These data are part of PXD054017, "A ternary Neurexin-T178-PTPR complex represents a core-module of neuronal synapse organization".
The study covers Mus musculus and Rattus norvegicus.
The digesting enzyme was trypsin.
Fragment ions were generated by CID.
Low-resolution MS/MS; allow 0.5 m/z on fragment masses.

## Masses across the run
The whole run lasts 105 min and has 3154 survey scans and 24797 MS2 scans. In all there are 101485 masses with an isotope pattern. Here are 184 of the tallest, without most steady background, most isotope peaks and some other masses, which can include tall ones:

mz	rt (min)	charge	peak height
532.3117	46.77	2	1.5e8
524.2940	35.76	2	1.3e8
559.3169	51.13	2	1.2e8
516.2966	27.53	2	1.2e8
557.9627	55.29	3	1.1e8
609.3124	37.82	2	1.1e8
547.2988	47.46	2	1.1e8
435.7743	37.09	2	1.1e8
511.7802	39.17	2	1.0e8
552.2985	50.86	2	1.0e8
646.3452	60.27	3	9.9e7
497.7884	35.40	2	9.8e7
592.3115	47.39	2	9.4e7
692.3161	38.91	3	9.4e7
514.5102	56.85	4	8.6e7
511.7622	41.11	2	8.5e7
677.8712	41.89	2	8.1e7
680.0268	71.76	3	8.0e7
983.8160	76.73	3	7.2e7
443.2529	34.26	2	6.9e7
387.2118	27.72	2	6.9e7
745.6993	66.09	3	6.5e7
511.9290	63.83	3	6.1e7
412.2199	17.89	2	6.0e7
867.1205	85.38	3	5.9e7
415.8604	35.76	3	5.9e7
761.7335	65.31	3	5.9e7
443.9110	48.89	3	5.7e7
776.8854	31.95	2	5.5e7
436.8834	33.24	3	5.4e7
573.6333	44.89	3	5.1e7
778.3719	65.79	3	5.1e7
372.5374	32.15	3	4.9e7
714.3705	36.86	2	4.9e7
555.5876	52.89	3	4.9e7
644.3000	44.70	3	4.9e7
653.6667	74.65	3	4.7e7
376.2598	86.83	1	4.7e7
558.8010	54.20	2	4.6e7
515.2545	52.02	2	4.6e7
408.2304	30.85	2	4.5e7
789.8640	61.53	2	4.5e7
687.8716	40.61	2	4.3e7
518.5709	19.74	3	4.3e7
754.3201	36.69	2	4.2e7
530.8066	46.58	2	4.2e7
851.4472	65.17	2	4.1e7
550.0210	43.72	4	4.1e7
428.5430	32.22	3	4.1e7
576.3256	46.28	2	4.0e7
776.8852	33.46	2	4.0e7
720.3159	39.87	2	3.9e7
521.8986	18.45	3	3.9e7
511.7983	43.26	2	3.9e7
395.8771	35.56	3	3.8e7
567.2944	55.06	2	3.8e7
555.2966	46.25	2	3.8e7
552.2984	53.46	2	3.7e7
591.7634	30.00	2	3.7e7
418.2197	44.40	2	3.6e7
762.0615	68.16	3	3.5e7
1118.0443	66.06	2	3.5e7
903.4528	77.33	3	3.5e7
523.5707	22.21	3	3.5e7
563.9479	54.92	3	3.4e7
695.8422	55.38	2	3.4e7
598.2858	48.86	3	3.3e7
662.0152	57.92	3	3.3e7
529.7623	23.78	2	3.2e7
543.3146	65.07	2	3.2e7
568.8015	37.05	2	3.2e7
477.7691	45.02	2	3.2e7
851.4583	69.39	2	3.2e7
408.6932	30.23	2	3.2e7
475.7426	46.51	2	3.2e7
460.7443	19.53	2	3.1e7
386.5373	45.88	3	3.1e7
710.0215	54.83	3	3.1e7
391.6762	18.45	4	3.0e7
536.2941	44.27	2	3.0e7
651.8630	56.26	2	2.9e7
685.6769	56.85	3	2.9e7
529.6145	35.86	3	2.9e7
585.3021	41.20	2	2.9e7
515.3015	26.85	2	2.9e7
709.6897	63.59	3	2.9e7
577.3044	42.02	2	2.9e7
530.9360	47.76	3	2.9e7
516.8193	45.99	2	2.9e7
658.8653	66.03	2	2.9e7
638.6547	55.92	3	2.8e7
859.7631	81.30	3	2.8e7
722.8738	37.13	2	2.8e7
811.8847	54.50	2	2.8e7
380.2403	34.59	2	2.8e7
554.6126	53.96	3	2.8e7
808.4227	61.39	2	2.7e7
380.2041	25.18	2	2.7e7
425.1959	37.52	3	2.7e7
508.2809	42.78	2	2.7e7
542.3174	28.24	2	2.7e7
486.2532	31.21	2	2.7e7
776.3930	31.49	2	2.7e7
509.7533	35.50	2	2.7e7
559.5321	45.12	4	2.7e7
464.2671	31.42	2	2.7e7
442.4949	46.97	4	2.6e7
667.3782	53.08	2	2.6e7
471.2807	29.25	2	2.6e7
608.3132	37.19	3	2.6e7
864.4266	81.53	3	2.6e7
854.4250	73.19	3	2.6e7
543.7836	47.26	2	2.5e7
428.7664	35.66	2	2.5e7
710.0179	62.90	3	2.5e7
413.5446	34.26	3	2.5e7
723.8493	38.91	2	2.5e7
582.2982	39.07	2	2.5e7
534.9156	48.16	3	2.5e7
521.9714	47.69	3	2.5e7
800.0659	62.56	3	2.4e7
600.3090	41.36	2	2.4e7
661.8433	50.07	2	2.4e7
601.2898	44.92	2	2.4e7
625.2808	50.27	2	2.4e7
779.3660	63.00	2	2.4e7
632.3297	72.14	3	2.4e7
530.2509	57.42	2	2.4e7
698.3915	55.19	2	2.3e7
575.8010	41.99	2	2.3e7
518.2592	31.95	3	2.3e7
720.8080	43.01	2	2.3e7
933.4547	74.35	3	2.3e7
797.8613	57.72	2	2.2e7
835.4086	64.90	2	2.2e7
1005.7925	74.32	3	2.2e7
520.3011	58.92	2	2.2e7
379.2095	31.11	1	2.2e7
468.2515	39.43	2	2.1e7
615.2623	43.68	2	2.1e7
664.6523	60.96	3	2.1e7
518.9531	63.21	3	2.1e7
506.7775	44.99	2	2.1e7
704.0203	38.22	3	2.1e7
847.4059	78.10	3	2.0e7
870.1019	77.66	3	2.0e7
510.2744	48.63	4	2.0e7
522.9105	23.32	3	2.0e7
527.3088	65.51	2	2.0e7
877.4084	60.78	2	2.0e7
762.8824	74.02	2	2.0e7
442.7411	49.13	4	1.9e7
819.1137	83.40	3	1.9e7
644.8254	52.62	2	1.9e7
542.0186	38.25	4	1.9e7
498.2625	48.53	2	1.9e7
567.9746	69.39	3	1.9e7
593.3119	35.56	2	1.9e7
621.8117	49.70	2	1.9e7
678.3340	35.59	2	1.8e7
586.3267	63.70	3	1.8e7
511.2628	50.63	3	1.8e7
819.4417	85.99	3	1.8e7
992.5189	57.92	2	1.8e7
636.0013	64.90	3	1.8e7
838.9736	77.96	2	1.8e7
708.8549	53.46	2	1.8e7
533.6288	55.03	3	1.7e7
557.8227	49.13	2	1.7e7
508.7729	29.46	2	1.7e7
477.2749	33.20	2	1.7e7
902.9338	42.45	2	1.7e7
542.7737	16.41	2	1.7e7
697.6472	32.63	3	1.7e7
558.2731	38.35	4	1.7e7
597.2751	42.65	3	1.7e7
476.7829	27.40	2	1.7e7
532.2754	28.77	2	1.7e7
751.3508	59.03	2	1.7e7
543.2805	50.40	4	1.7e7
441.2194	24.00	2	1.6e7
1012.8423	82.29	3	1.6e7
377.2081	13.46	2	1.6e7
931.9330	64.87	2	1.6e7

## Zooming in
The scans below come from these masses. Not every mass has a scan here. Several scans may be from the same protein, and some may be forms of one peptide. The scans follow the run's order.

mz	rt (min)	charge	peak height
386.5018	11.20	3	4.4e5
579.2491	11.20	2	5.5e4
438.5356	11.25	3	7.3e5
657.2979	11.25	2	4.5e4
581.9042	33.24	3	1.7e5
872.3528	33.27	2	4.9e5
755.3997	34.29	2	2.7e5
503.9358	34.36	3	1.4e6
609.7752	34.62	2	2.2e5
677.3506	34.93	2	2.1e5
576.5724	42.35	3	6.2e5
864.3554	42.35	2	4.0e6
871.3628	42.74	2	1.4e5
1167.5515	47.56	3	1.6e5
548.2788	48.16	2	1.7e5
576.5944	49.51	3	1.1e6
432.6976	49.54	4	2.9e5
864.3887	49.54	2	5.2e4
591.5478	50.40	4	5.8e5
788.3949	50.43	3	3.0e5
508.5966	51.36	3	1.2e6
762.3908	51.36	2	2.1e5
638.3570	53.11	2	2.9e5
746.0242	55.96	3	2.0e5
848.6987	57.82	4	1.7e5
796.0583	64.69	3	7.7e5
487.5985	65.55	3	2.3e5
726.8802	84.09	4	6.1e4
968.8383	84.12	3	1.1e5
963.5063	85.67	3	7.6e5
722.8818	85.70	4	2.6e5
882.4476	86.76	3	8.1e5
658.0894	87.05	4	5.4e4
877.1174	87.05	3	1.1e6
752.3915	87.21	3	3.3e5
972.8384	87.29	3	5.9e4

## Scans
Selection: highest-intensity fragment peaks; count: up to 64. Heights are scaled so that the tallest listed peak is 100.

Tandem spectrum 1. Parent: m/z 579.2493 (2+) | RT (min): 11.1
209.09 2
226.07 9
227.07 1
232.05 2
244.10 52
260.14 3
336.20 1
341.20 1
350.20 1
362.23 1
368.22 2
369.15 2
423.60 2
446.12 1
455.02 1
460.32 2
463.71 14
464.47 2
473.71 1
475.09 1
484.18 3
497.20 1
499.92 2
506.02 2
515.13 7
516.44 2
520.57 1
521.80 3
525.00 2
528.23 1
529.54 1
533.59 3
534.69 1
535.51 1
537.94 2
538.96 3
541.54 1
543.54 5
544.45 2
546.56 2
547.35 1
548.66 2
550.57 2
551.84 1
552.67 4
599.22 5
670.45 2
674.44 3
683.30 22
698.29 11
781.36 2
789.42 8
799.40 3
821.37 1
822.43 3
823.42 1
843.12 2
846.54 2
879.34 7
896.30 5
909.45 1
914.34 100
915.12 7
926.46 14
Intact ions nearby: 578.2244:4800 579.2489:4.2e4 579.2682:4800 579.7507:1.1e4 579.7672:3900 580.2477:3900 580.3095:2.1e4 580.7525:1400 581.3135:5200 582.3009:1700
Likeliest peptide: AC[+57.0215]HDDVTDPK
Probability correct: 0.99
Also possible: -
Source protein: Calcium-activated potassium channel subunit alpha-1 (Kcnma1, Q08460)
Peak annotations: 244.10 = y2, 674.44 = y6, 789.42 = y7, 926.46 = y8, 463.71 = y8²⁺, 232.05 = b2, 369.15 = b3, 484.18 = b4, 599.22 = b5, 698.29 = b6, 799.40 = b7, 914.34 = b8, 226.07 = y2-H2O, 781.36 = b7-H2O, 896.30 = b8-H2O

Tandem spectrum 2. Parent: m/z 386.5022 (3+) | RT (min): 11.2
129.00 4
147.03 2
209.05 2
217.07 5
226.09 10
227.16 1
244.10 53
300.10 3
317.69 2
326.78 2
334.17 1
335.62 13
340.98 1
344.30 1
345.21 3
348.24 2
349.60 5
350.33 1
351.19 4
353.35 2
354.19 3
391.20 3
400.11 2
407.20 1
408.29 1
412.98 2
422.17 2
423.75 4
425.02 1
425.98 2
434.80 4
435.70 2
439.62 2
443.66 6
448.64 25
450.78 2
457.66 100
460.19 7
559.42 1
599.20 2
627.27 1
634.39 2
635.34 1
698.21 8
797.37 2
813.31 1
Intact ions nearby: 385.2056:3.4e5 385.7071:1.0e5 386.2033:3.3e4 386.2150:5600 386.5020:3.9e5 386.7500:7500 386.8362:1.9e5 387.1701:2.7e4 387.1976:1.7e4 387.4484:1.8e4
The same neutral mass as scan 1, at another charge and at about the same time. Recurring here: that scan's b5, b6 and y2.
Likeliest peptide: AC[+57.0215]HDDVTDPK
Probability correct: 0.99
Also possible: -
Source protein: Calcium-activated potassium channel subunit alpha-1 (Kcnma1, Q08460)
Peak annotations: 244.10 = y2, 460.19 = y4, 599.20 = b5, 300.10 = b5²⁺, 698.21 = b6, 349.60 = b6²⁺, 400.11 = b7²⁺, 457.66 = b8²⁺, 129.00 = y1-H2O, 226.09 = y2-H2O, 351.19 = b3-H2O, 391.20 = b7-H2O²⁺, 448.64 = b8-H2O²⁺

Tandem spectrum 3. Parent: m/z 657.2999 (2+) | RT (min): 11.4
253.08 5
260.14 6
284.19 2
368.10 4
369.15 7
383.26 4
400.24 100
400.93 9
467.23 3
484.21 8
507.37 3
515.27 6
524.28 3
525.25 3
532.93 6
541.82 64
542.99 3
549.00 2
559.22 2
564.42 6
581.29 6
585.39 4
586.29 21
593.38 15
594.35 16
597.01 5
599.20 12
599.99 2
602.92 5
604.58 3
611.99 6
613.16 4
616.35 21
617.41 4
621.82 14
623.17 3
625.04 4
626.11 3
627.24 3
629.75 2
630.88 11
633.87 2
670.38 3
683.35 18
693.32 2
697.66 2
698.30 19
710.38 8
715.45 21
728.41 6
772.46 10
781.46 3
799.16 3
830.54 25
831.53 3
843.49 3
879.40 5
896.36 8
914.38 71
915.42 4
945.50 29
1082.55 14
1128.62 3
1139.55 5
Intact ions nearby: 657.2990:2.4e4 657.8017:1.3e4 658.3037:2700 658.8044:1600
Relative to scan 2, the neutral mass is about 156.10 Da heavier. The peaks in common include scan 2's b5 and b6. Shifted by that mass: scan 2's y2 to 400.24 (y3 here), y4 to 616.35 (y5 here).
Likeliest peptide: AC[+57.0215]HDDVTDPKR
Probability correct: 0.99
Also possible: -
Source protein: Calcium-activated potassium channel subunit alpha-1 (Kcnma1, Q08460)
Peak annotations: 400.24 = y3, 515.27 = y4, 616.35 = y5, 715.45 = y6, 830.54 = y7, 945.50 = y8, 1082.55 = y9, 541.82 = y9²⁺, 621.82 = y10²⁺, 369.15 = b3, 484.21 = b4, 599.20 = b5, 698.30 = b6, 914.38 = b8, 1139.55 = b10, 383.26 = y3-NH3, 581.29 = b5-H2O, 896.36 = b8-H2O, 617.41 = y5 M+1, 831.53 = y7 M+1, 915.42 = b8 M+1

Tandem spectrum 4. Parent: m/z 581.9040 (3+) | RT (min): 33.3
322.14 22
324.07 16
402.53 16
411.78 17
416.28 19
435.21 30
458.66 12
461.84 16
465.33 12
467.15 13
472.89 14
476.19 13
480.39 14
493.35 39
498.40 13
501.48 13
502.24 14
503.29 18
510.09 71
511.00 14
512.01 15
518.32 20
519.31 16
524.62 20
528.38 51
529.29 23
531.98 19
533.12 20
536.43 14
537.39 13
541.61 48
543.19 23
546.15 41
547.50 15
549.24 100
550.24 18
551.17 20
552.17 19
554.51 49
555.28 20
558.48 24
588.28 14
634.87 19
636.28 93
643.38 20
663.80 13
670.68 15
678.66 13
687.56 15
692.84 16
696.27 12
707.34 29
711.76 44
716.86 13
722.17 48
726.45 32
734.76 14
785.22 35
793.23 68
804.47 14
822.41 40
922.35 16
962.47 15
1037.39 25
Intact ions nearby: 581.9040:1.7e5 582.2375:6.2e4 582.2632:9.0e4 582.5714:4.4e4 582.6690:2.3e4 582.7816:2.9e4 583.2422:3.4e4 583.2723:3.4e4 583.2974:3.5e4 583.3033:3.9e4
Likeliest peptide: YC[+57.0215]ADPDAEDASNIM[+15.9949]R
Probability correct: 0.99
Also possible: -
Source protein: Calcium-activated potassium channel subunit alpha-1 (Kcnma1, Q08460)
Peak annotations: 322.14 = y2, 435.21 = y3, 549.24 = y4, 636.28 = y5, 707.34 = y6, 822.41 = y7, 411.78 = y7²⁺, 476.19 = y8²⁺, 324.07 = b2, 510.09 = b4, 722.17 = b6, 793.23 = b7, 922.35 = b8, 461.84 = b8²⁺, 1037.39 = b9, 554.51 = b10²⁺, 711.76 = b13²⁺, 785.22 = b14²⁺, 511.00 = b4 M+1, 550.24 = y4 M+1

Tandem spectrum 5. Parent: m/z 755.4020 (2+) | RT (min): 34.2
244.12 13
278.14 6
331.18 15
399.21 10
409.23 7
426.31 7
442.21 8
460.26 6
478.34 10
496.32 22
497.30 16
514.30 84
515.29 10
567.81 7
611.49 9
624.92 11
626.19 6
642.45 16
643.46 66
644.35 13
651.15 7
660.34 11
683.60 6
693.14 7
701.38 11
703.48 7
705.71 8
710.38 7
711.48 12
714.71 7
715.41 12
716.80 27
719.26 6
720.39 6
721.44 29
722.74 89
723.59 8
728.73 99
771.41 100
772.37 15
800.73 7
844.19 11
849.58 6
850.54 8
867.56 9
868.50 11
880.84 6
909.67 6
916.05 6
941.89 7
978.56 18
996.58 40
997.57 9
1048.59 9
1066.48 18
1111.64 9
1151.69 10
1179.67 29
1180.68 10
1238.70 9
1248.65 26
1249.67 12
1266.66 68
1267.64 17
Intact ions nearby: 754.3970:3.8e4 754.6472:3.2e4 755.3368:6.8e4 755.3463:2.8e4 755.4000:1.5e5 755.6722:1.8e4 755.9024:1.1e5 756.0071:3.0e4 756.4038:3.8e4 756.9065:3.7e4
Likeliest peptide: RLEDEQPPTLSPK
Probability correct: 0.99
Also possible: -
Source protein: Calcium-activated potassium channel subunit alpha-1 (Kcnma1, Q08460)
Peak annotations: 244.12 = y2, 331.18 = y3, 642.45 = y6, 867.56 = y8, 996.58 = y9, 1111.64 = y10, 399.21 = b3, 514.30 = b4, 643.46 = b5, 771.41 = b6, 868.50 = b7, 1066.48 = b9, 1179.67 = b10, 1266.66 = b11, 426.31 = y4-H2O, 721.44 = y7-H2O, 849.58 = y8-H2O, 978.56 = y9-H2O, 496.32 = b4-H2O, 626.19 = b5-NH3, 1048.59 = b9-H2O, 1248.65 = b11-H2O, 1151.69 = a10, 1238.70 = a11, 850.54 = y8-NH3 or b7-H2O, 515.29 = b4 M+1, 644.35 = b5 M+1, 772.37 = b6 M+1, 997.57 = y9 M+1, 1180.68 = b10 M+1, 1267.64 = b11 M+1

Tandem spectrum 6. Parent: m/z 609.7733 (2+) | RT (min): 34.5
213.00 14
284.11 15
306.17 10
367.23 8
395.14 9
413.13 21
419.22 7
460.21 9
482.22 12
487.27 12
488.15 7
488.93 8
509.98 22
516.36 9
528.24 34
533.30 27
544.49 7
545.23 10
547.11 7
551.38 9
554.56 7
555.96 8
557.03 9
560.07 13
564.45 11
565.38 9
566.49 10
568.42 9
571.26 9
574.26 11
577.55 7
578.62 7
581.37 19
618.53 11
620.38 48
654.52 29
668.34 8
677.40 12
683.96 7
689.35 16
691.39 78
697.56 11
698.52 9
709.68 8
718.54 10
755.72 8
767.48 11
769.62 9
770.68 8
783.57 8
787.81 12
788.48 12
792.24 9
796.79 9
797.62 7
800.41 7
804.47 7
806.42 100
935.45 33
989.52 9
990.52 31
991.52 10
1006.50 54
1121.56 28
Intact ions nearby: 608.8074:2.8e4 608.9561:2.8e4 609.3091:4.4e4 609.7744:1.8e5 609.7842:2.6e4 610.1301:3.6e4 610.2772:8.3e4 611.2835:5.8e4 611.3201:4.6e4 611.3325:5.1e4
Likeliest peptide: PDAEDASNIMR
Probability correct: 0.99
Also possible: -
Source protein: Calcium-activated potassium channel subunit alpha-1 (Kcnma1, Q08460)
Peak annotations: 306.17 = y2, 419.22 = y3, 533.30 = y4, 620.38 = y5, 691.39 = y6, 806.42 = y7, 935.45 = y8, 1006.50 = y9, 1121.56 = y10, 213.00 = b2, 284.11 = b3, 413.13 = b4, 528.24 = b5, 800.41 = b8, 989.52 = y9-NH3, 395.14 = b4-H2O, 668.34 = b7-H2O, 571.26 = a6

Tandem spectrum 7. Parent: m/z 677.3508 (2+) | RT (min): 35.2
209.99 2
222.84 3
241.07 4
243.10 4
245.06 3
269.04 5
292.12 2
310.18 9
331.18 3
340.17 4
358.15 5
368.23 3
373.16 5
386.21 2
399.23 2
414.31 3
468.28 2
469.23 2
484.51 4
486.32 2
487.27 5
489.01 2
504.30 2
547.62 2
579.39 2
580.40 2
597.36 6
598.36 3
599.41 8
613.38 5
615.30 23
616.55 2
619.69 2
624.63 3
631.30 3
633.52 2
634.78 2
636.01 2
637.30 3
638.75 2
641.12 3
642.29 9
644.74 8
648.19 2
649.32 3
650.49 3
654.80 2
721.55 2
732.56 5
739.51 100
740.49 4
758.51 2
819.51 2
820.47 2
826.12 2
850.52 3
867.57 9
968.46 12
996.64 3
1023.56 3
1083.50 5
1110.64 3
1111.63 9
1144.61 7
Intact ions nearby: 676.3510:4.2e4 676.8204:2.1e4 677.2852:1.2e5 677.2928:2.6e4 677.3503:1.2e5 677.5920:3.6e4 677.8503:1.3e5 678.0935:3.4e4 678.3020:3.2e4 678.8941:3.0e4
Compared with scan 5, the neutral mass is about 156.10 Da lighter. Recurring here: scan 5's y3, y6, y8, y9 and y10. Moved by the same mass: that scan's b3 to 243.10 (b2 here), b4 to 358.15 (b3 here), b5 to 487.27 (b4 here), b6 to 615.30 (b5 here), b10 to 1023.56 (b9 here).
Likeliest peptide: LEDEQPPTLSPK
Probability correct: 0.99
Also possible: -
Source protein: Calcium-activated potassium channel subunit alpha-1 (Kcnma1, Q08460)
Peak annotations: 331.18 = y3, 642.29 = y6, 739.51 = y7, 867.57 = y8, 996.64 = y9, 1111.63 = y10, 243.10 = b2, 358.15 = b3, 487.27 = b4, 615.30 = b5, 1023.56 = b9, 1110.64 = b10, 721.55 = y7-H2O, 850.52 = y8-NH3, 340.17 = b3-H2O, 469.23 = b4-H2O, 597.36 = b5-H2O, 740.49 = y7 M+1

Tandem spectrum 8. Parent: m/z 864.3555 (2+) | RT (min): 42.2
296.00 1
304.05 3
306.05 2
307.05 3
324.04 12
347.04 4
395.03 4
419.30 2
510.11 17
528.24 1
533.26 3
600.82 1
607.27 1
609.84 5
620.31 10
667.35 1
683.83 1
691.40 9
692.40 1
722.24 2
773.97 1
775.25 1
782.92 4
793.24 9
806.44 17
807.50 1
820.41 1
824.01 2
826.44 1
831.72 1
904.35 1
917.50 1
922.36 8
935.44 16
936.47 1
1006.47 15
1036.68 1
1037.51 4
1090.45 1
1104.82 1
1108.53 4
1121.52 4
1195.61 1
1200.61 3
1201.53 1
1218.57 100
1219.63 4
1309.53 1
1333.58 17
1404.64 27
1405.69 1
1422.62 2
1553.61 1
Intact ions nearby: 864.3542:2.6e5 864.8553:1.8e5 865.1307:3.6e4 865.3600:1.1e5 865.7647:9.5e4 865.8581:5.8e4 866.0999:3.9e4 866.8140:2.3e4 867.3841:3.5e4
Relative to scan 4, the neutral mass is about 15.99 Da lighter. Shared peaks include scan 4's b2, b4, b6, b7, b8 and b9. Moved by the same mass: that scan's y3 to 419.30, y4 to 533.26, y5 to 620.31, y6 to 691.40, y7 to 806.44.
Likeliest peptide: YC[+57.0215]ADPDAEDASNIMR
Probability correct: 0.99
Also possible: -
Source protein: Calcium-activated potassium channel subunit alpha-1 (Kcnma1, Q08460)
Peak annotations: 419.30 = y3, 533.26 = y4, 620.31 = y5, 691.40 = y6, 806.44 = y7, 935.44 = y8, 1006.47 = y9, 1121.52 = y10, 1218.57 = y11, 609.84 = y11²⁺, 1333.58 = y12, 1404.64 = y13, 782.92 = y14²⁺, 324.04 = b2, 510.11 = b4, 607.27 = b5, 722.24 = b6, 793.24 = b7, 922.36 = b8, 1037.51 = b9, 1108.53 = b10, 1422.62 = b13, 1553.61 = b14, 1200.61 = y11-H2O, 306.05 = b2-H2O, 307.05 = b2-NH3, 775.25 = b7-H2O, 904.35 = b8-H2O, 692.40 = y6 M+1, 807.50 = y7 M+1, 936.47 = y8 M+1, 1219.63 = y11 M+1, 1405.69 = y13 M+1

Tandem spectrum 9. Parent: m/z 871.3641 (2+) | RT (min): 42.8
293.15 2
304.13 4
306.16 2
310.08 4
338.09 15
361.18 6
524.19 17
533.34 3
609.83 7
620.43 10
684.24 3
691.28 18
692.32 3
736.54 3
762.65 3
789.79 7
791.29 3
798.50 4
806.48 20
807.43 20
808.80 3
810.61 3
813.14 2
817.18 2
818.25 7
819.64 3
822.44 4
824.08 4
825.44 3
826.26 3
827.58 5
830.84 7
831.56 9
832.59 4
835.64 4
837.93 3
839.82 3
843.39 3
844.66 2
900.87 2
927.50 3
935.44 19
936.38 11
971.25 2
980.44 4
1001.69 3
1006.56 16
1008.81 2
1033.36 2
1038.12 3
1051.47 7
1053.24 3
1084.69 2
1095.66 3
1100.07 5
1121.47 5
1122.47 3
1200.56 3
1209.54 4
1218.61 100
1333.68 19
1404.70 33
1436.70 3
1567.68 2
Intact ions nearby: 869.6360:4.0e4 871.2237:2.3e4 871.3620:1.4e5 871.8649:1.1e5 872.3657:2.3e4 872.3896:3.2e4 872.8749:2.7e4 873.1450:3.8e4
Against scan 8, the neutral mass is about 14.02 Da heavier. Recurring here: scan 8's y6, y7, y8, y9, y11, y11²⁺, y12 and y13. Moved by the same mass: that scan's b2 to 338.09, b4 to 524.19, b9 to 1051.47, b10 to 1122.47, b13 to 1436.70.
Likeliest peptide: YC[+71.0371]ADPDAEDASNIMR
Probability correct: 0.75
Also possible: -
Source protein: Calcium-activated potassium channel subunit alpha-1 (Kcnma1, Q08460), if the peptide is right
Peak annotations: 306.16 = y2, 533.34 = y4, 620.43 = y5, 691.28 = y6, 806.48 = y7, 935.44 = y8, 1006.56 = y9, 1218.61 = y11, 609.83 = y11²⁺, 1333.68 = y12, 1404.70 = y13, 338.09 = b2, 524.19 = b4, 1051.47 = b9, 1122.47 = b10, 1209.54 = b11, 1436.70 = b13, 1567.68 = b14, 1200.56 = y11-H2O, 1033.36 = b9-H2O, 692.32 = y6 M+1

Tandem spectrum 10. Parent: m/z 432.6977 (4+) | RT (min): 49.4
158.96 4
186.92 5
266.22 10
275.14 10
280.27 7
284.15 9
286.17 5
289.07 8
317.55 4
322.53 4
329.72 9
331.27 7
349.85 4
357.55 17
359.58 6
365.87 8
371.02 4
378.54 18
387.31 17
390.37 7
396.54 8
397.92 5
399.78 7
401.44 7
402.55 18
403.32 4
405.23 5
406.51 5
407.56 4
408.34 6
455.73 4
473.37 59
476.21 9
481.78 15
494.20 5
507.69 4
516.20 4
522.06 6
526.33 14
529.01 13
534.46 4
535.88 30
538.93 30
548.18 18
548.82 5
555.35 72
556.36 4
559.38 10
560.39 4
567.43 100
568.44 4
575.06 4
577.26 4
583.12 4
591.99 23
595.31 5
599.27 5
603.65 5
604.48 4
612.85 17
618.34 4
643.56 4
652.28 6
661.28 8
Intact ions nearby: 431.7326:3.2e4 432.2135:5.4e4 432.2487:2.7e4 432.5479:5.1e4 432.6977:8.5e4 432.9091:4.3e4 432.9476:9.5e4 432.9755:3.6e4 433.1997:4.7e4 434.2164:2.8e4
Likeliest peptide: KYDSTGMFHWC[+57.0215]APK
Probability correct: 0.98
Also possible: -
Source protein: Calcium-activated potassium channel subunit alpha-1 (Kcnma1, Q08460)
Peak annotations: 661.28 = y5, 473.37 = y7²⁺, 538.93 = y8²⁺, 567.43 = y9²⁺, 494.20 = b4, 595.31 = b5, 652.28 = b6, 275.14 = b2-NH3, 476.21 = b4-H2O

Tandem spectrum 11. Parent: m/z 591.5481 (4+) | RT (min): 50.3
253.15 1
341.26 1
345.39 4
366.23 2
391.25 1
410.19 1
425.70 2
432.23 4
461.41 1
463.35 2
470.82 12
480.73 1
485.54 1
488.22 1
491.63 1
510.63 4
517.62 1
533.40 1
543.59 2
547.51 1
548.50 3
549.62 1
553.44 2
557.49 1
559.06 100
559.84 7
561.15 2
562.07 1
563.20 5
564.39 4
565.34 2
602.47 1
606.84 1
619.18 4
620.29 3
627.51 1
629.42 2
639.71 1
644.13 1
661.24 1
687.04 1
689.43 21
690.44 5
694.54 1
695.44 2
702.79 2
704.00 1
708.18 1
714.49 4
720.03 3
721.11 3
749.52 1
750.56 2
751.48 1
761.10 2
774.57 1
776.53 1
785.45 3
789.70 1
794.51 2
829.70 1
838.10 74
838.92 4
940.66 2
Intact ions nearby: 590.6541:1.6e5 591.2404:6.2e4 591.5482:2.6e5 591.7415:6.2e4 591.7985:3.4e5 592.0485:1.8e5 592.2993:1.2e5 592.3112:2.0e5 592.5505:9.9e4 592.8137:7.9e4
Likeliest peptide: HDPLLIPGNDQIDNMDSNVKK
Probability correct: 0.90
Also possible: -
Source protein: Calcium-activated potassium channel subunit alpha-1 (Kcnma1, Q08460)
Peak annotations: 838.10 = y15²⁺, 559.06 = y15³⁺, 689.43 = b6, 345.39 = b6²⁺

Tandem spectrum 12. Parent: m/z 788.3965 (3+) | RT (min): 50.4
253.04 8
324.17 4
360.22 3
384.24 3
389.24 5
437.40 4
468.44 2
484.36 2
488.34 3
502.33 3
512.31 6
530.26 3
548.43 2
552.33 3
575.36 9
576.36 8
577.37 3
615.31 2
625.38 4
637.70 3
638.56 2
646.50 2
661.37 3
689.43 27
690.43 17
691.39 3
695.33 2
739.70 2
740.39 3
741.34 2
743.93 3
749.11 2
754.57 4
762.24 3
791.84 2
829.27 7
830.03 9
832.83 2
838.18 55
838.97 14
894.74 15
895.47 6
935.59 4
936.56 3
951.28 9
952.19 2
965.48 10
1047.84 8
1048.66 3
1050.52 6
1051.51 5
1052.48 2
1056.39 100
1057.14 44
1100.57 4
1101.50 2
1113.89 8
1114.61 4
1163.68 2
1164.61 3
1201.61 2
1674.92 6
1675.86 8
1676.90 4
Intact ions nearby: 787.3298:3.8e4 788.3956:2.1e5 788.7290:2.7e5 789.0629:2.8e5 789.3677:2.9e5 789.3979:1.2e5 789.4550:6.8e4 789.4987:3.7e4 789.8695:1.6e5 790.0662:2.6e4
Likeliest peptide: HDPLLIPGNDQIDNMDSNVKK
Probability correct: 0.99
Also possible: -
Source protein: Calcium-activated potassium channel subunit alpha-1 (Kcnma1, Q08460)
Peak annotations: 488.34 = y4, 575.36 = y5, 690.43 = y6, 935.59 = y8, 468.44 = y8²⁺, 1050.52 = y9, 1163.68 = y10, 646.50 = y11²⁺, 1674.92 = y15, 838.18 = y15²⁺, 894.74 = y16²⁺, 951.28 = y17²⁺, 1056.39 = y19²⁺, 1113.89 = y20²⁺, 253.04 = b2, 689.43 = b6, 691.39 = y6 M+1, 936.56 = y8 M+1, 1051.51 = y9 M+1, 1675.86 = y15 M+1

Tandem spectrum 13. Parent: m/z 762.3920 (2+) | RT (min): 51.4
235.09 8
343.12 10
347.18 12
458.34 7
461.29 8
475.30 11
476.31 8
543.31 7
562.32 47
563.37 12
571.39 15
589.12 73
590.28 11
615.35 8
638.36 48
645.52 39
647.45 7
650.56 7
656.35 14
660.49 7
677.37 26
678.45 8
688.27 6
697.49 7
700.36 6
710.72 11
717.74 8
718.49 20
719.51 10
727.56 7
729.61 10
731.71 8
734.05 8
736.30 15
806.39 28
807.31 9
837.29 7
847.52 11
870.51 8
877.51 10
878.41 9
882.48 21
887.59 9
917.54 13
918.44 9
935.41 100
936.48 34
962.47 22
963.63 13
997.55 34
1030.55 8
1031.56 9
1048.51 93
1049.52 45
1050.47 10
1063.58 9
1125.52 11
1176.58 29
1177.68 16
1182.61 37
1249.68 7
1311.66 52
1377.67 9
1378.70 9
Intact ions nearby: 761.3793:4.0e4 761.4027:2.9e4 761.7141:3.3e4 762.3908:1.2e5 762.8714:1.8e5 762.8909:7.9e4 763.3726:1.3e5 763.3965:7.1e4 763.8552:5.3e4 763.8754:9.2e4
Likeliest peptide: SFIKIEEDTWQK
Probability correct: 0.99
Also possible: -
Source protein: Calcium-activated potassium channel subunit alpha-1 (Kcnma1, Q08460)
Peak annotations: 461.29 = y3, 562.32 = y4, 677.37 = y5, 806.39 = y6, 935.41 = y7, 1048.51 = y8, 1176.58 = y9, 589.12 = y9²⁺, 645.52 = y10²⁺, 235.09 = b2, 476.31 = b4, 718.49 = b6, 847.52 = b7, 962.47 = b8, 1063.58 = b9, 1249.68 = b10, 1377.67 = b11, 1030.55 = y8-H2O, 1031.56 = y8-NH3, 458.34 = b4-H2O, 571.39 = b5-H2O, 700.36 = b6-H2O, 563.37 = y4 M+1, 678.45 = y5 M+1, 719.51 = b6 M+1, 807.31 = y6 M+1, 936.48 = y7 M+1, 963.63 = b8 M+1, 1049.52 = y8 M+1, 1177.68 = y9 M+1, 1378.70 = b11 M+1

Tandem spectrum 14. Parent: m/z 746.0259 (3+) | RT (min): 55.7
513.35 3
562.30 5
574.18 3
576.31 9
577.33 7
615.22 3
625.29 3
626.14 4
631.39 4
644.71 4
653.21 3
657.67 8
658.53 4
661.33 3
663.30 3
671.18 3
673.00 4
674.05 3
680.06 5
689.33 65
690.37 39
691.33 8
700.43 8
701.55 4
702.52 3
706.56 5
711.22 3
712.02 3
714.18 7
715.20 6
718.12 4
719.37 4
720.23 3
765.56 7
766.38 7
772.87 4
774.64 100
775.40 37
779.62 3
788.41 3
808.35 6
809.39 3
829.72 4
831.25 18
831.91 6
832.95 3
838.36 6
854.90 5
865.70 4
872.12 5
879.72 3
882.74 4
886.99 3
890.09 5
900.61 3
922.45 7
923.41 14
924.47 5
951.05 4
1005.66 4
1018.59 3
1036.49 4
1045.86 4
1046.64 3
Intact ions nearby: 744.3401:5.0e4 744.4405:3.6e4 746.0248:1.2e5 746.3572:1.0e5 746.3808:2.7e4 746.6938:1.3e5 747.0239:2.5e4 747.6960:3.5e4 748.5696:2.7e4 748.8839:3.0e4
Against scan 12, this peptide measures about 127.11 Da lighter. Shared peaks include that scan's b6. Moved by the same mass, divided by the ion's charge: that scan's y8 to 808.35 (y7 here), y9 to 923.41 (y8 here), y10 to 1036.49 (y9 here), y15²⁺ to 774.64 (y14²⁺ here), y16²⁺ to 831.25 (y15²⁺ here).
Likeliest peptide: HDPLLIPGNDQIDN[+0.9840]MDSNVK
Probability correct: 0.80
Also possible: HDPLLIPGNDQIDNMDSN[+0.9840]VK (confidence 0.05)
Source protein: Calcium-activated potassium channel subunit alpha-1 (Kcnma1, Q08460)
Peak annotations for the first candidate: 562.30 = y5, 808.35 = y7, 923.41 = y8, 1036.49 = y9, 774.64 = y14²⁺, 831.25 = y15²⁺, 576.31 = b5, 689.33 = b6, 657.67 = b12²⁺, 809.39 = y7 M+1, 924.47 = y8 M+1

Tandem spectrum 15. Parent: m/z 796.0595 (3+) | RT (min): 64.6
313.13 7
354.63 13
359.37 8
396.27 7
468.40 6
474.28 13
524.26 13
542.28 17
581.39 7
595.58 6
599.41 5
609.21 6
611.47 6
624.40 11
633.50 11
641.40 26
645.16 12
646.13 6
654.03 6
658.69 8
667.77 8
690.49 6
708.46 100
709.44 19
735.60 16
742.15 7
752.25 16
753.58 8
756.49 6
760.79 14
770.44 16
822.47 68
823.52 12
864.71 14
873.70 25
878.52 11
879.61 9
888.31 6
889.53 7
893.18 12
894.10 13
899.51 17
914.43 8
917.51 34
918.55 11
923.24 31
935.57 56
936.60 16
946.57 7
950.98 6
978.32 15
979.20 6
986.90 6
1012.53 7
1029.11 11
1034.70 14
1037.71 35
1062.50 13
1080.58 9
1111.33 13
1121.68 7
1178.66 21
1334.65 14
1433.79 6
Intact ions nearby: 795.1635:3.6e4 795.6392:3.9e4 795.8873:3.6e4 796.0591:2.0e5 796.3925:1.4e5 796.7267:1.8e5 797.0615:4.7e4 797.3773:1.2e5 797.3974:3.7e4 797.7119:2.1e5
Likeliest peptide: [+27.9949]-HFTQVEFYQGSVLNPHDLAR
Probability correct: 0.85
Also possible: -
Source protein: Calcium-activated potassium channel subunit alpha-1 (Kcnma1, Q08460)
Peak annotations: 359.37 = y3, 474.28 = y4, 611.47 = y5, 708.46 = y6, 822.47 = y7, 935.57 = y8, 468.40 = y8²⁺, 1034.70 = y9, 1121.68 = y10, 1178.66 = y11, 654.03 = y12²⁺, 735.60 = y13²⁺, 873.70 = y15²⁺, 923.24 = y16²⁺, 1037.71 = y18²⁺, 1111.33 = y19²⁺, 313.13 = b2, 542.28 = b4, 641.40 = b5, 770.44 = b6, 917.51 = b7, 1080.58 = b8, 633.50 = b10²⁺, 690.49 = y6-H2O, 864.71 = y15-H2O²⁺, 396.27 = b3-H2O, 524.26 = b4-H2O, 899.51 = b7-H2O, 1062.50 = b8-H2O, 1334.65 = b11-H2O, 667.77 = b11-H2O²⁺, 1433.79 = b12-H2O, 889.53 = a7, 624.40 = b10-H2O²⁺ or b5-NH3, 709.44 = y6 M+1, 823.52 = y7 M+1, 936.60 = y8 M+1

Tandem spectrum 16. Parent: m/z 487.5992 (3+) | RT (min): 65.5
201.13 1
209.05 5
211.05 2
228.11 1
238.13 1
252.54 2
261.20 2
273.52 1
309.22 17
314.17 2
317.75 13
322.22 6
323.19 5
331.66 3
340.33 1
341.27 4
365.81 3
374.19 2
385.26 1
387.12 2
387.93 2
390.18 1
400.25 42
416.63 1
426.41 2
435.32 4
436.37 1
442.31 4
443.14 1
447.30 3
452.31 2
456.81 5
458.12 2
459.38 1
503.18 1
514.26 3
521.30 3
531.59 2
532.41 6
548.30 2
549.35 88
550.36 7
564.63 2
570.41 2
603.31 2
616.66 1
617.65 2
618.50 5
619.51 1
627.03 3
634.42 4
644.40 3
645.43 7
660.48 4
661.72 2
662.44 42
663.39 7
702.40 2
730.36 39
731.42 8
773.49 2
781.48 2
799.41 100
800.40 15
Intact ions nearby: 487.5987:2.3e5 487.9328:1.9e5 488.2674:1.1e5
Likeliest peptide: AHLLNIPS[-18.0106]WNWK
Probability correct: 0.85
Also possible: -
Source protein: Calcium-activated potassium channel subunit alpha-1 (Kcnma1, Q08460)
Peak annotations: 447.30 = y3, 702.40 = y5, 799.41 = y6, 400.25 = y6²⁺, 456.81 = y7²⁺, 627.03 = y10²⁺, 209.05 = b2, 322.22 = b3, 435.32 = b4, 549.35 = b5, 662.44 = b6, 532.41 = b5-NH3, 644.40 = b6-H2O, 645.43 = b6-NH3, 436.37 = b4 M+1, 550.36 = b5 M+1, 663.39 = b6 M+1, 800.40 = y6 M+1

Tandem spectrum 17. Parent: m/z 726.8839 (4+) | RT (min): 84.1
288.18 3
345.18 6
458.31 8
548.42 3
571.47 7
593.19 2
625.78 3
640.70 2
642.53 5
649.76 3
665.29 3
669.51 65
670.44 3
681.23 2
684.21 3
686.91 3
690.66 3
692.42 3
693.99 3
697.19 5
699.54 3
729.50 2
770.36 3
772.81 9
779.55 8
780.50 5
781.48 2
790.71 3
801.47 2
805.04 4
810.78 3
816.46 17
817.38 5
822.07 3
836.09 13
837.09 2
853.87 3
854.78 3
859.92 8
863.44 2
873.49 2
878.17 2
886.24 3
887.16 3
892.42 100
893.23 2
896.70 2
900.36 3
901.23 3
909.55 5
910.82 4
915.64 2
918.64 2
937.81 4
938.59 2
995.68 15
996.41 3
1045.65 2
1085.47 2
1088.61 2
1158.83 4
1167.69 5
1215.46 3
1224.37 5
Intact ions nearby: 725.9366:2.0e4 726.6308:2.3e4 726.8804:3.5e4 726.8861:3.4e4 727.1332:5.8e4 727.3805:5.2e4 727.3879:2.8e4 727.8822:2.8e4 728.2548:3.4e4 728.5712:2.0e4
Likeliest peptide: SEAAM[+15.9949]TVLSGHVVVC[+57.0215]IFGDVSSALIGLR
Probability correct: 0.99
Also possible: -
Source protein: Calcium-activated potassium channel subunit alpha-1 (Kcnma1, Q08460)
Peak annotations: 345.18 = y3, 458.31 = y4, 571.47 = y5, 642.53 = y6, 729.50 = y7, 816.46 = y8, 915.64 = y9, 699.54 = b14²⁺, 779.55 = b15²⁺, 836.09 = b16²⁺, 909.55 = b17²⁺, 995.68 = b19²⁺, 1088.61 = b21²⁺, 1167.69 = b23²⁺, 817.38 = y8 M+1

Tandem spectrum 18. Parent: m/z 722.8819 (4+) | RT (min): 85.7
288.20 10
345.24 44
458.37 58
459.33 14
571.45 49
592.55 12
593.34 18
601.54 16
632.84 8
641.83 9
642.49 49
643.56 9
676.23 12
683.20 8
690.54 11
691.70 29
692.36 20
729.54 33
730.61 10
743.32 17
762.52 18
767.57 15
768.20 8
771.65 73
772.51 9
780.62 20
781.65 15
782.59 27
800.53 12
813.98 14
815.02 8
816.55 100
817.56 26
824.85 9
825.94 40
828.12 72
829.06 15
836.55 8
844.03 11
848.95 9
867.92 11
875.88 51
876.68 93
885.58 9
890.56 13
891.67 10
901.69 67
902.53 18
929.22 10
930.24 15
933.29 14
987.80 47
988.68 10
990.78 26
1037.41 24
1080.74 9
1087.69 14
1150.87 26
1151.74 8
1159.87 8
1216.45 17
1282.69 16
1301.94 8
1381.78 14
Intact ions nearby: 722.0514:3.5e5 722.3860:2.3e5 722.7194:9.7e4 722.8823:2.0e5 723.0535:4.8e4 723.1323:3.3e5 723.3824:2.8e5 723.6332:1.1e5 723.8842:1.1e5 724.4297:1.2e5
Against scan 17, the neutral mass is about 16.01 Da lighter. The peaks in common include scan 17's y3, y4, y5, y6, y7 and y8. Shifted by that mass, divided by the ion's charge: scan 17's b14²⁺ to 691.70, b15²⁺ to 771.65, b16²⁺ to 828.12, b17²⁺ to 901.69, b19²⁺ to 987.80.
Likeliest peptide: SEAAMTVLSGHVVVC[+57.0215]IFGDVSSALIGLR
Probability correct: 0.99
Also possible: -
Source protein: Calcium-activated potassium channel subunit alpha-1 (Kcnma1, Q08460)
Peak annotations: 345.24 = y3, 458.37 = y4, 571.45 = y5, 642.49 = y6, 729.54 = y7, 816.55 = y8, 1087.69 = y11, 800.53 = y23³⁺, 890.56 = b9, 592.55 = b12²⁺, 1282.69 = b13, 641.83 = b13²⁺, 1381.78 = b14, 691.70 = b14²⁺, 771.65 = b15²⁺, 828.12 = b16²⁺, 901.69 = b17²⁺, 930.24 = b18²⁺, 987.80 = b19²⁺, 1037.41 = b20²⁺, 1080.74 = b21²⁺, 1159.87 = b23²⁺, 1216.45 = b24²⁺, 762.52 = b15-H2O²⁺, 288.20 = b3 or y2, 459.33 = y4 M+1, 643.56 = y6 M+1, 730.61 = y7 M+1, 817.56 = y8 M+1

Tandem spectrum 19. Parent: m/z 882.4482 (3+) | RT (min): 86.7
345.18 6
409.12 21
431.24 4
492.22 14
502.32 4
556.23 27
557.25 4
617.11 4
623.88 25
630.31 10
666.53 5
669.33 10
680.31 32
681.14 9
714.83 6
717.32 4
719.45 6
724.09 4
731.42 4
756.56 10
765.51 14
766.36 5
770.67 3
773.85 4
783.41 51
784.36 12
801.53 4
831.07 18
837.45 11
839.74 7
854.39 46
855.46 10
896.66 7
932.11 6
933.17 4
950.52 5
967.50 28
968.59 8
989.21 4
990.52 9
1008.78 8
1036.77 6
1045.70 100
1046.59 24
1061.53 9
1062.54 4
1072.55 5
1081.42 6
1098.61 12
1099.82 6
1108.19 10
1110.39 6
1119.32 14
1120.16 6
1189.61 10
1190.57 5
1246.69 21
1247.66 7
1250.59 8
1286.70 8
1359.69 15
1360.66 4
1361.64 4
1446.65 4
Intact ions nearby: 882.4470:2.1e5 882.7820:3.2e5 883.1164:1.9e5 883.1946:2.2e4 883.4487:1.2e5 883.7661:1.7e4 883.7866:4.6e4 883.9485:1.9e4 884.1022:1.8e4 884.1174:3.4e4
Likeliest peptide: LGFIAQSC[+57.0215]LAQGLSTMLANLFSM[+15.9949]R
Probability correct: 0.99
Also possible: -
Source protein: Calcium-activated potassium channel subunit alpha-1 (Kcnma1, Q08460)
Peak annotations: 409.12 = y3, 556.23 = y4, 669.33 = y5, 783.41 = y6, 854.39 = y7, 967.50 = y8, 1098.61 = y9, 1286.70 = y11, 1008.78 = y18²⁺, 1072.55 = y19²⁺, 1108.19 = y20²⁺, 431.24 = b4, 502.32 = b5, 630.31 = b6, 717.32 = b7, 990.52 = b9, 1061.53 = b10, 1189.61 = b11, 1246.69 = b12, 623.88 = b12²⁺, 1359.69 = b13, 680.31 = b13²⁺, 1446.65 = b14, 724.09 = b14²⁺, 896.66 = b17²⁺, 932.11 = b18²⁺, 989.21 = b19²⁺, 1045.70 = b20²⁺, 1119.32 = b21²⁺, 837.45 = y7-NH3, 950.52 = y8-NH3, 714.83 = b14-H2O²⁺, 765.51 = b15-H2O²⁺, 831.07 = b16-H2O²⁺, 557.25 = y4 M+1, 784.36 = y6 M+1, 855.46 = y7 M+1, 968.59 = y8 M+1, 1062.54 = b10 M+1, 1190.57 = b11 M+1, 1247.66 = b12 M+1, 1360.66 = b13 M+1

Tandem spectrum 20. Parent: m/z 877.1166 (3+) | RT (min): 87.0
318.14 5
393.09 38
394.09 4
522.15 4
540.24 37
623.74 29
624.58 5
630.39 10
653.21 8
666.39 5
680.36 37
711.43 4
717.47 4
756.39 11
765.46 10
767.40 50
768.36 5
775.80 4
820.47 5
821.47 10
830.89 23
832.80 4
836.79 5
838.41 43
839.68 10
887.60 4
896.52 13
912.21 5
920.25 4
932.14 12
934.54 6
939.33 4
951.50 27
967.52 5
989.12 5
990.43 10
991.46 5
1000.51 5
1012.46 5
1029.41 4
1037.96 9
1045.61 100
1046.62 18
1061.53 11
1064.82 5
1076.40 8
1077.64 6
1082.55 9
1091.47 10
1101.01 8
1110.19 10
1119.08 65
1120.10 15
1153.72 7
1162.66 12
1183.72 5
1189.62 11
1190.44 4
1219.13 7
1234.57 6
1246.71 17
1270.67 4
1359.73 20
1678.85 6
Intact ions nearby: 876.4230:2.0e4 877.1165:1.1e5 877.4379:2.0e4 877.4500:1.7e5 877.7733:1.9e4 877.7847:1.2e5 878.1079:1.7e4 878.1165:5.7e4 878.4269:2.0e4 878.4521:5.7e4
Relative to scan 19, this peptide measures about 15.99 Da lighter. Recurring here: scan 19's b12²⁺, b13, b13²⁺, b17²⁺, b18²⁺, b19²⁺, b20²⁺ and b21²⁺. Moved by the same mass: that scan's y3 to 393.09, y4 to 540.24, y5 to 653.21, y6 to 767.40, y7 to 838.41.
Likeliest peptide: LGFIAQSC[+57.0215]LAQGLSTMLANLFSMR
Probability correct: 0.99
Also possible: -
Source protein: Calcium-activated potassium channel subunit alpha-1 (Kcnma1, Q08460)
Peak annotations: 393.09 = y3, 540.24 = y4, 653.21 = y5, 767.40 = y6, 838.41 = y7, 951.50 = y8, 1082.55 = y9, 1183.72 = y10, 1270.67 = y11, 1000.51 = y18²⁺, 1064.82 = y19²⁺, 318.14 = b3, 630.39 = b6, 717.47 = b7, 990.43 = b9, 1061.53 = b10, 1189.62 = b11, 1246.71 = b12, 623.74 = b12²⁺, 1359.73 = b13, 680.36 = b13²⁺, 1678.85 = b16, 896.52 = b17²⁺, 932.14 = b18²⁺, 989.12 = b19²⁺, 1045.61 = b20²⁺, 1119.08 = b21²⁺, 1162.66 = b22²⁺, 821.47 = y7-NH3, 934.54 = y8-NH3, 765.46 = b15-H2O²⁺, 830.89 = b16-H2O²⁺, 887.60 = b17-H2O²⁺, 1110.19 = b21-H2O²⁺, 1153.72 = b22-H2O²⁺, 1219.13 = b23-H2O²⁺, 1091.47 = y20-NH3²⁺ or y20-H2O²⁺, 394.09 = y3 M+1, 768.36 = y6 M+1, 1190.44 = b11 M+1

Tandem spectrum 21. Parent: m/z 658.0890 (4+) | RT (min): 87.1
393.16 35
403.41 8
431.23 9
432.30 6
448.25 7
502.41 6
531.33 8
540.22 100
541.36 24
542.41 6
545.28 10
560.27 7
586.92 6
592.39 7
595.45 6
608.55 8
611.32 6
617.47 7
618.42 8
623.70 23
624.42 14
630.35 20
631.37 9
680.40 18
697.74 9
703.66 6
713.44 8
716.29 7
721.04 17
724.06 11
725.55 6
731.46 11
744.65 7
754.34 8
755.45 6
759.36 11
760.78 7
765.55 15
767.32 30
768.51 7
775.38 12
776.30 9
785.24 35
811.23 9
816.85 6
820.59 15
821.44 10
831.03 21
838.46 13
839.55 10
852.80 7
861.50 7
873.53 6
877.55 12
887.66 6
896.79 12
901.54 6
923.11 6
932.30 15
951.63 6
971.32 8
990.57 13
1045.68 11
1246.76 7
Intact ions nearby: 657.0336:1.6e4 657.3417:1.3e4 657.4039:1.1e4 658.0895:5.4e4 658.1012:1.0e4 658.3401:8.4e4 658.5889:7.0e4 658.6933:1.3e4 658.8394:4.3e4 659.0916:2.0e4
The same neutral mass as scan 20, in a different charge state and at about the same time. Recurring here: that scan's b17²⁺, b18²⁺, b20²⁺, y3, y4, y6, y7 and y8.
Likeliest peptide: LGFIAQSC[+57.0215]LAQGLSTMLANLFSMR
Probability correct: 0.99
Also possible: -
Source protein: Calcium-activated potassium channel subunit alpha-1 (Kcnma1, Q08460)
Peak annotations: 393.16 = y3, 540.22 = y4, 767.32 = y6, 838.46 = y7, 951.63 = y8, 592.39 = y10²⁺, 721.04 = y13²⁺, 785.24 = y14²⁺, 820.59 = y15²⁺, 431.23 = b4, 502.41 = b5, 630.35 = b6, 990.57 = b9, 1246.76 = b12, 623.70 = b12²⁺, 680.40 = b13²⁺, 724.06 = b14²⁺, 896.79 = b17²⁺, 932.30 = b18²⁺, 1045.68 = b20²⁺, 765.55 = b15-H2O²⁺, 831.03 = b16-H2O²⁺, 923.11 = b18-H2O²⁺, 541.36 = y4 M+1, 631.37 = b6 M+1, 768.51 = y6 M+1

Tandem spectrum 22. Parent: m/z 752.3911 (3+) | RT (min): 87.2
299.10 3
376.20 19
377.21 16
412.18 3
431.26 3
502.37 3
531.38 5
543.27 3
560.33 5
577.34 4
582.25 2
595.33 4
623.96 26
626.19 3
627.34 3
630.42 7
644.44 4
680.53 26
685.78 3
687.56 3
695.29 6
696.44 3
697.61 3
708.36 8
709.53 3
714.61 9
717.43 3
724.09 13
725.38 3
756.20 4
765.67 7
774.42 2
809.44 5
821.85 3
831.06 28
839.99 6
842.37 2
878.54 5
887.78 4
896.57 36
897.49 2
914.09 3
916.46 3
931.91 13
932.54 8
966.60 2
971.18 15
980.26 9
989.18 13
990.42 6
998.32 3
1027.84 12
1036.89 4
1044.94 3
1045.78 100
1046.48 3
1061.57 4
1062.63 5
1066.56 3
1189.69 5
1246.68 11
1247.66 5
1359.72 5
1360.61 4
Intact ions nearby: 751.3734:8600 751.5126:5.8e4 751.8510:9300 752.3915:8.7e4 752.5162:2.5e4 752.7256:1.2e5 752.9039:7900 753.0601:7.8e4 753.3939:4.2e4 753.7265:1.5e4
Against scan 21, the neutral mass is about 374.18 Da lighter. Shared peaks include scan 21's b5, b6, b12, b12²⁺, b13²⁺, b14²⁺, b18²⁺ and b20²⁺. Moved by the same mass: scan 21's y8 to 577.34 (y5 here).
Likeliest peptide: LGFIAQSC[+57.0215]LAQGLSTMLANLF
Probability correct: 0.99
Also possible: -
Source protein: Calcium-activated potassium channel subunit alpha-1 (Kcnma1, Q08460)
Peak annotations: 577.34 = y5, 708.36 = y6, 809.44 = y7, 1066.56 = y10, 431.26 = b4, 502.37 = b5, 630.42 = b6, 717.43 = b7, 1061.57 = b10, 531.38 = b10²⁺, 1189.69 = b11, 595.33 = b11²⁺, 1246.68 = b12, 623.96 = b12²⁺, 1359.72 = b13, 680.53 = b13²⁺, 724.09 = b14²⁺, 774.42 = b15²⁺, 839.99 = b16²⁺, 931.91 = b18²⁺, 989.18 = b19²⁺, 1045.78 = b20²⁺, 376.20 = y3-NH3, 560.33 = y5-NH3, 878.54 = y8-H2O, 831.06 = b16-H2O²⁺, 980.26 = b19-H2O²⁺, 896.57 = y8 or b17²⁺, 709.53 = y6 M+1, 1360.61 = b13 M+1

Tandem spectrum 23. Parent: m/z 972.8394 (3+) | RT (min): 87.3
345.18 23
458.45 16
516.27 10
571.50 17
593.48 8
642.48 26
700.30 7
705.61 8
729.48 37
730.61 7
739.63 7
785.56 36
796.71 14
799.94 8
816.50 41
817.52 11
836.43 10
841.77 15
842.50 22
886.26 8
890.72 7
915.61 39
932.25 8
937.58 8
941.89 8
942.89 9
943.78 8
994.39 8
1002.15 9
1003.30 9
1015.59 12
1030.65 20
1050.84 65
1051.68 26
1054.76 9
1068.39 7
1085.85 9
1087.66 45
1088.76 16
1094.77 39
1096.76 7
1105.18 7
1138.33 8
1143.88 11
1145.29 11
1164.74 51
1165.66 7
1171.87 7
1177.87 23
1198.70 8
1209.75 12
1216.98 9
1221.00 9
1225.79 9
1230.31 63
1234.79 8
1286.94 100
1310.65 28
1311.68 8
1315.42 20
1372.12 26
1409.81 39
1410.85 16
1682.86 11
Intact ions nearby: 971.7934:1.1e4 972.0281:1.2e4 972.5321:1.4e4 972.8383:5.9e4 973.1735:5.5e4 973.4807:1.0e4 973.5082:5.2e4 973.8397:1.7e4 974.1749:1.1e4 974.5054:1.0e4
Likeliest peptide: SEAAMT[+27.9949]VLSGHVVVC[+57.0215]IFGDVSSALIGLR
Probability correct: 0.35
Also possible: S[+27.9949]EAAMTVLSGHVVVC[+57.0215]IFGDVSSALIGLR (confidence 0.30); SEAAMTVLS[+27.9949]GHVVVC[+57.0215]IFGDVSSALIGLR (confidence 0.10); [+27.9949]-SEAAMTVLSGHVVVC[+57.0215]IFGDVSSALIGLR (confidence 0.05)
Source protein: Calcium-activated potassium channel subunit alpha-1 (Kcnma1, Q08460), if the peptide is right
Peak annotations for the first candidate: 345.18 = y3, 571.50 = y5, 642.48 = y6, 729.48 = y7, 816.50 = y8, 915.61 = y9, 1030.65 = y10, 1087.66 = y11, 1234.79 = y12, 1310.65 = b13, 1409.81 = b14, 705.61 = b14²⁺, 785.56 = b15²⁺, 1682.86 = b16, 841.77 = b16²⁺, 1050.84 = b20²⁺, 1094.77 = b21²⁺, 1138.33 = b22²⁺, 1230.31 = b24²⁺, 1286.94 = b25²⁺, 1372.12 = b27²⁺, 700.30 = b7-H2O, 1085.85 = b21-H2O²⁺, 1164.74 = b23-H2O²⁺, 458.45 = y4 or y9²⁺, 1315.42 = y25²⁺ or b26²⁺, 730.61 = y7 M+1, 817.52 = y8 M+1, 1088.76 = y11 M+1, 1311.68 = b13 M+1, 1410.85 = b14 M+1

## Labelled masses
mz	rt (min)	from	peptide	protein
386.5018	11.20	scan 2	AC[+57.0215]HDDVTDPK	Kcnma1
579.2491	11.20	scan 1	AC[+57.0215]HDDVTDPK	Kcnma1
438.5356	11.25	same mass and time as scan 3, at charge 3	AC[+57.0215]HDDVTDPKR	Kcnma1
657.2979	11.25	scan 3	AC[+57.0215]HDDVTDPKR	Kcnma1
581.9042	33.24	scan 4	YC[+57.0215]ADPDAEDASNIM[+15.9949]R	Kcnma1
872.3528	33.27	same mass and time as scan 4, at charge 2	YC[+57.0215]ADPDAEDASNIM[+15.9949]R	Kcnma1
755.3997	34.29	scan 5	RLEDEQPPTLSPK	Kcnma1
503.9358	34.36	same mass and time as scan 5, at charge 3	RLEDEQPPTLSPK	Kcnma1
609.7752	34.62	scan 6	PDAEDASNIMR	Kcnma1
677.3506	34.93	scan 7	LEDEQPPTLSPK	Kcnma1
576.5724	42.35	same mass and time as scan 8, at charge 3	YC[+57.0215]ADPDAEDASNIMR	Kcnma1
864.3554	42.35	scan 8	YC[+57.0215]ADPDAEDASNIMR	Kcnma1
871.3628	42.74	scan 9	YC[+71.0371]ADPDAEDASNIMR (uncertain)	Kcnma1, if the peptide is right
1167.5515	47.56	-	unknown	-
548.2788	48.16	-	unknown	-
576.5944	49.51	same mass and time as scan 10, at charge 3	KYDSTGMFHWC[+57.0215]APK	Kcnma1
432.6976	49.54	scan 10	KYDSTGMFHWC[+57.0215]APK	Kcnma1
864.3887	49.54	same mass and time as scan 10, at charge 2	KYDSTGMFHWC[+57.0215]APK	Kcnma1
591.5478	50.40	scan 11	HDPLLIPGNDQIDNMDSNVKK	Kcnma1
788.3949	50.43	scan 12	HDPLLIPGNDQIDNMDSNVKK	Kcnma1
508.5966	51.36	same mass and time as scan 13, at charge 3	SFIKIEEDTWQK	Kcnma1
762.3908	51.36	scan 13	SFIKIEEDTWQK	Kcnma1
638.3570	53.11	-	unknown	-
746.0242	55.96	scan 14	HDPLLIPGNDQIDN[+0.9840]MDSNVK (site uncertain)	Kcnma1
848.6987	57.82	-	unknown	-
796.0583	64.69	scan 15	[+27.9949]-HFTQVEFYQGSVLNPHDLAR	Kcnma1
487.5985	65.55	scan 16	AHLLNIPS[-18.0106]WNWK	Kcnma1
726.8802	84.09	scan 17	SEAAM[+15.9949]TVLSGHVVVC[+57.0215]IFGDVSSALIGLR	Kcnma1
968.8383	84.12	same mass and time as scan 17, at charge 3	SEAAM[+15.9949]TVLSGHVVVC[+57.0215]IFGDVSSALIGLR	Kcnma1
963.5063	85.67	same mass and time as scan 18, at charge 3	SEAAMTVLSGHVVVC[+57.0215]IFGDVSSALIGLR	Kcnma1
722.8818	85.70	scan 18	SEAAMTVLSGHVVVC[+57.0215]IFGDVSSALIGLR	Kcnma1
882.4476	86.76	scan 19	LGFIAQSC[+57.0215]LAQGLSTMLANLFSM[+15.9949]R	Kcnma1
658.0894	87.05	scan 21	LGFIAQSC[+57.0215]LAQGLSTMLANLFSMR	Kcnma1
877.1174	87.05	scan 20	LGFIAQSC[+57.0215]LAQGLSTMLANLFSMR	Kcnma1
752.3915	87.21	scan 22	LGFIAQSC[+57.0215]LAQGLSTMLANLF	Kcnma1
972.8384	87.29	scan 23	SEAAMT[+27.9949]VLSGHVVVC[+57.0215]IFGDVSSALIGLR (only a guess)	Kcnma1, if the peptide is right

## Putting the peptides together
- Scans 1, 2, 3, 4, 5, 6, 7, 8, 10, 11, 12, 13, 14, 15, 16, 17, 18, 19, 20, 21 and 22: 15 peptides of Calcium-activated potassium channel subunit alpha-1 (Kcnma1, Q08460). These scans cover residues 459-478, 494-508, 532-543, 556-591, 683-693, 701-713, 734-767 and 777-804 of its 1209 residues. Scans 9 and 23 may belong here too.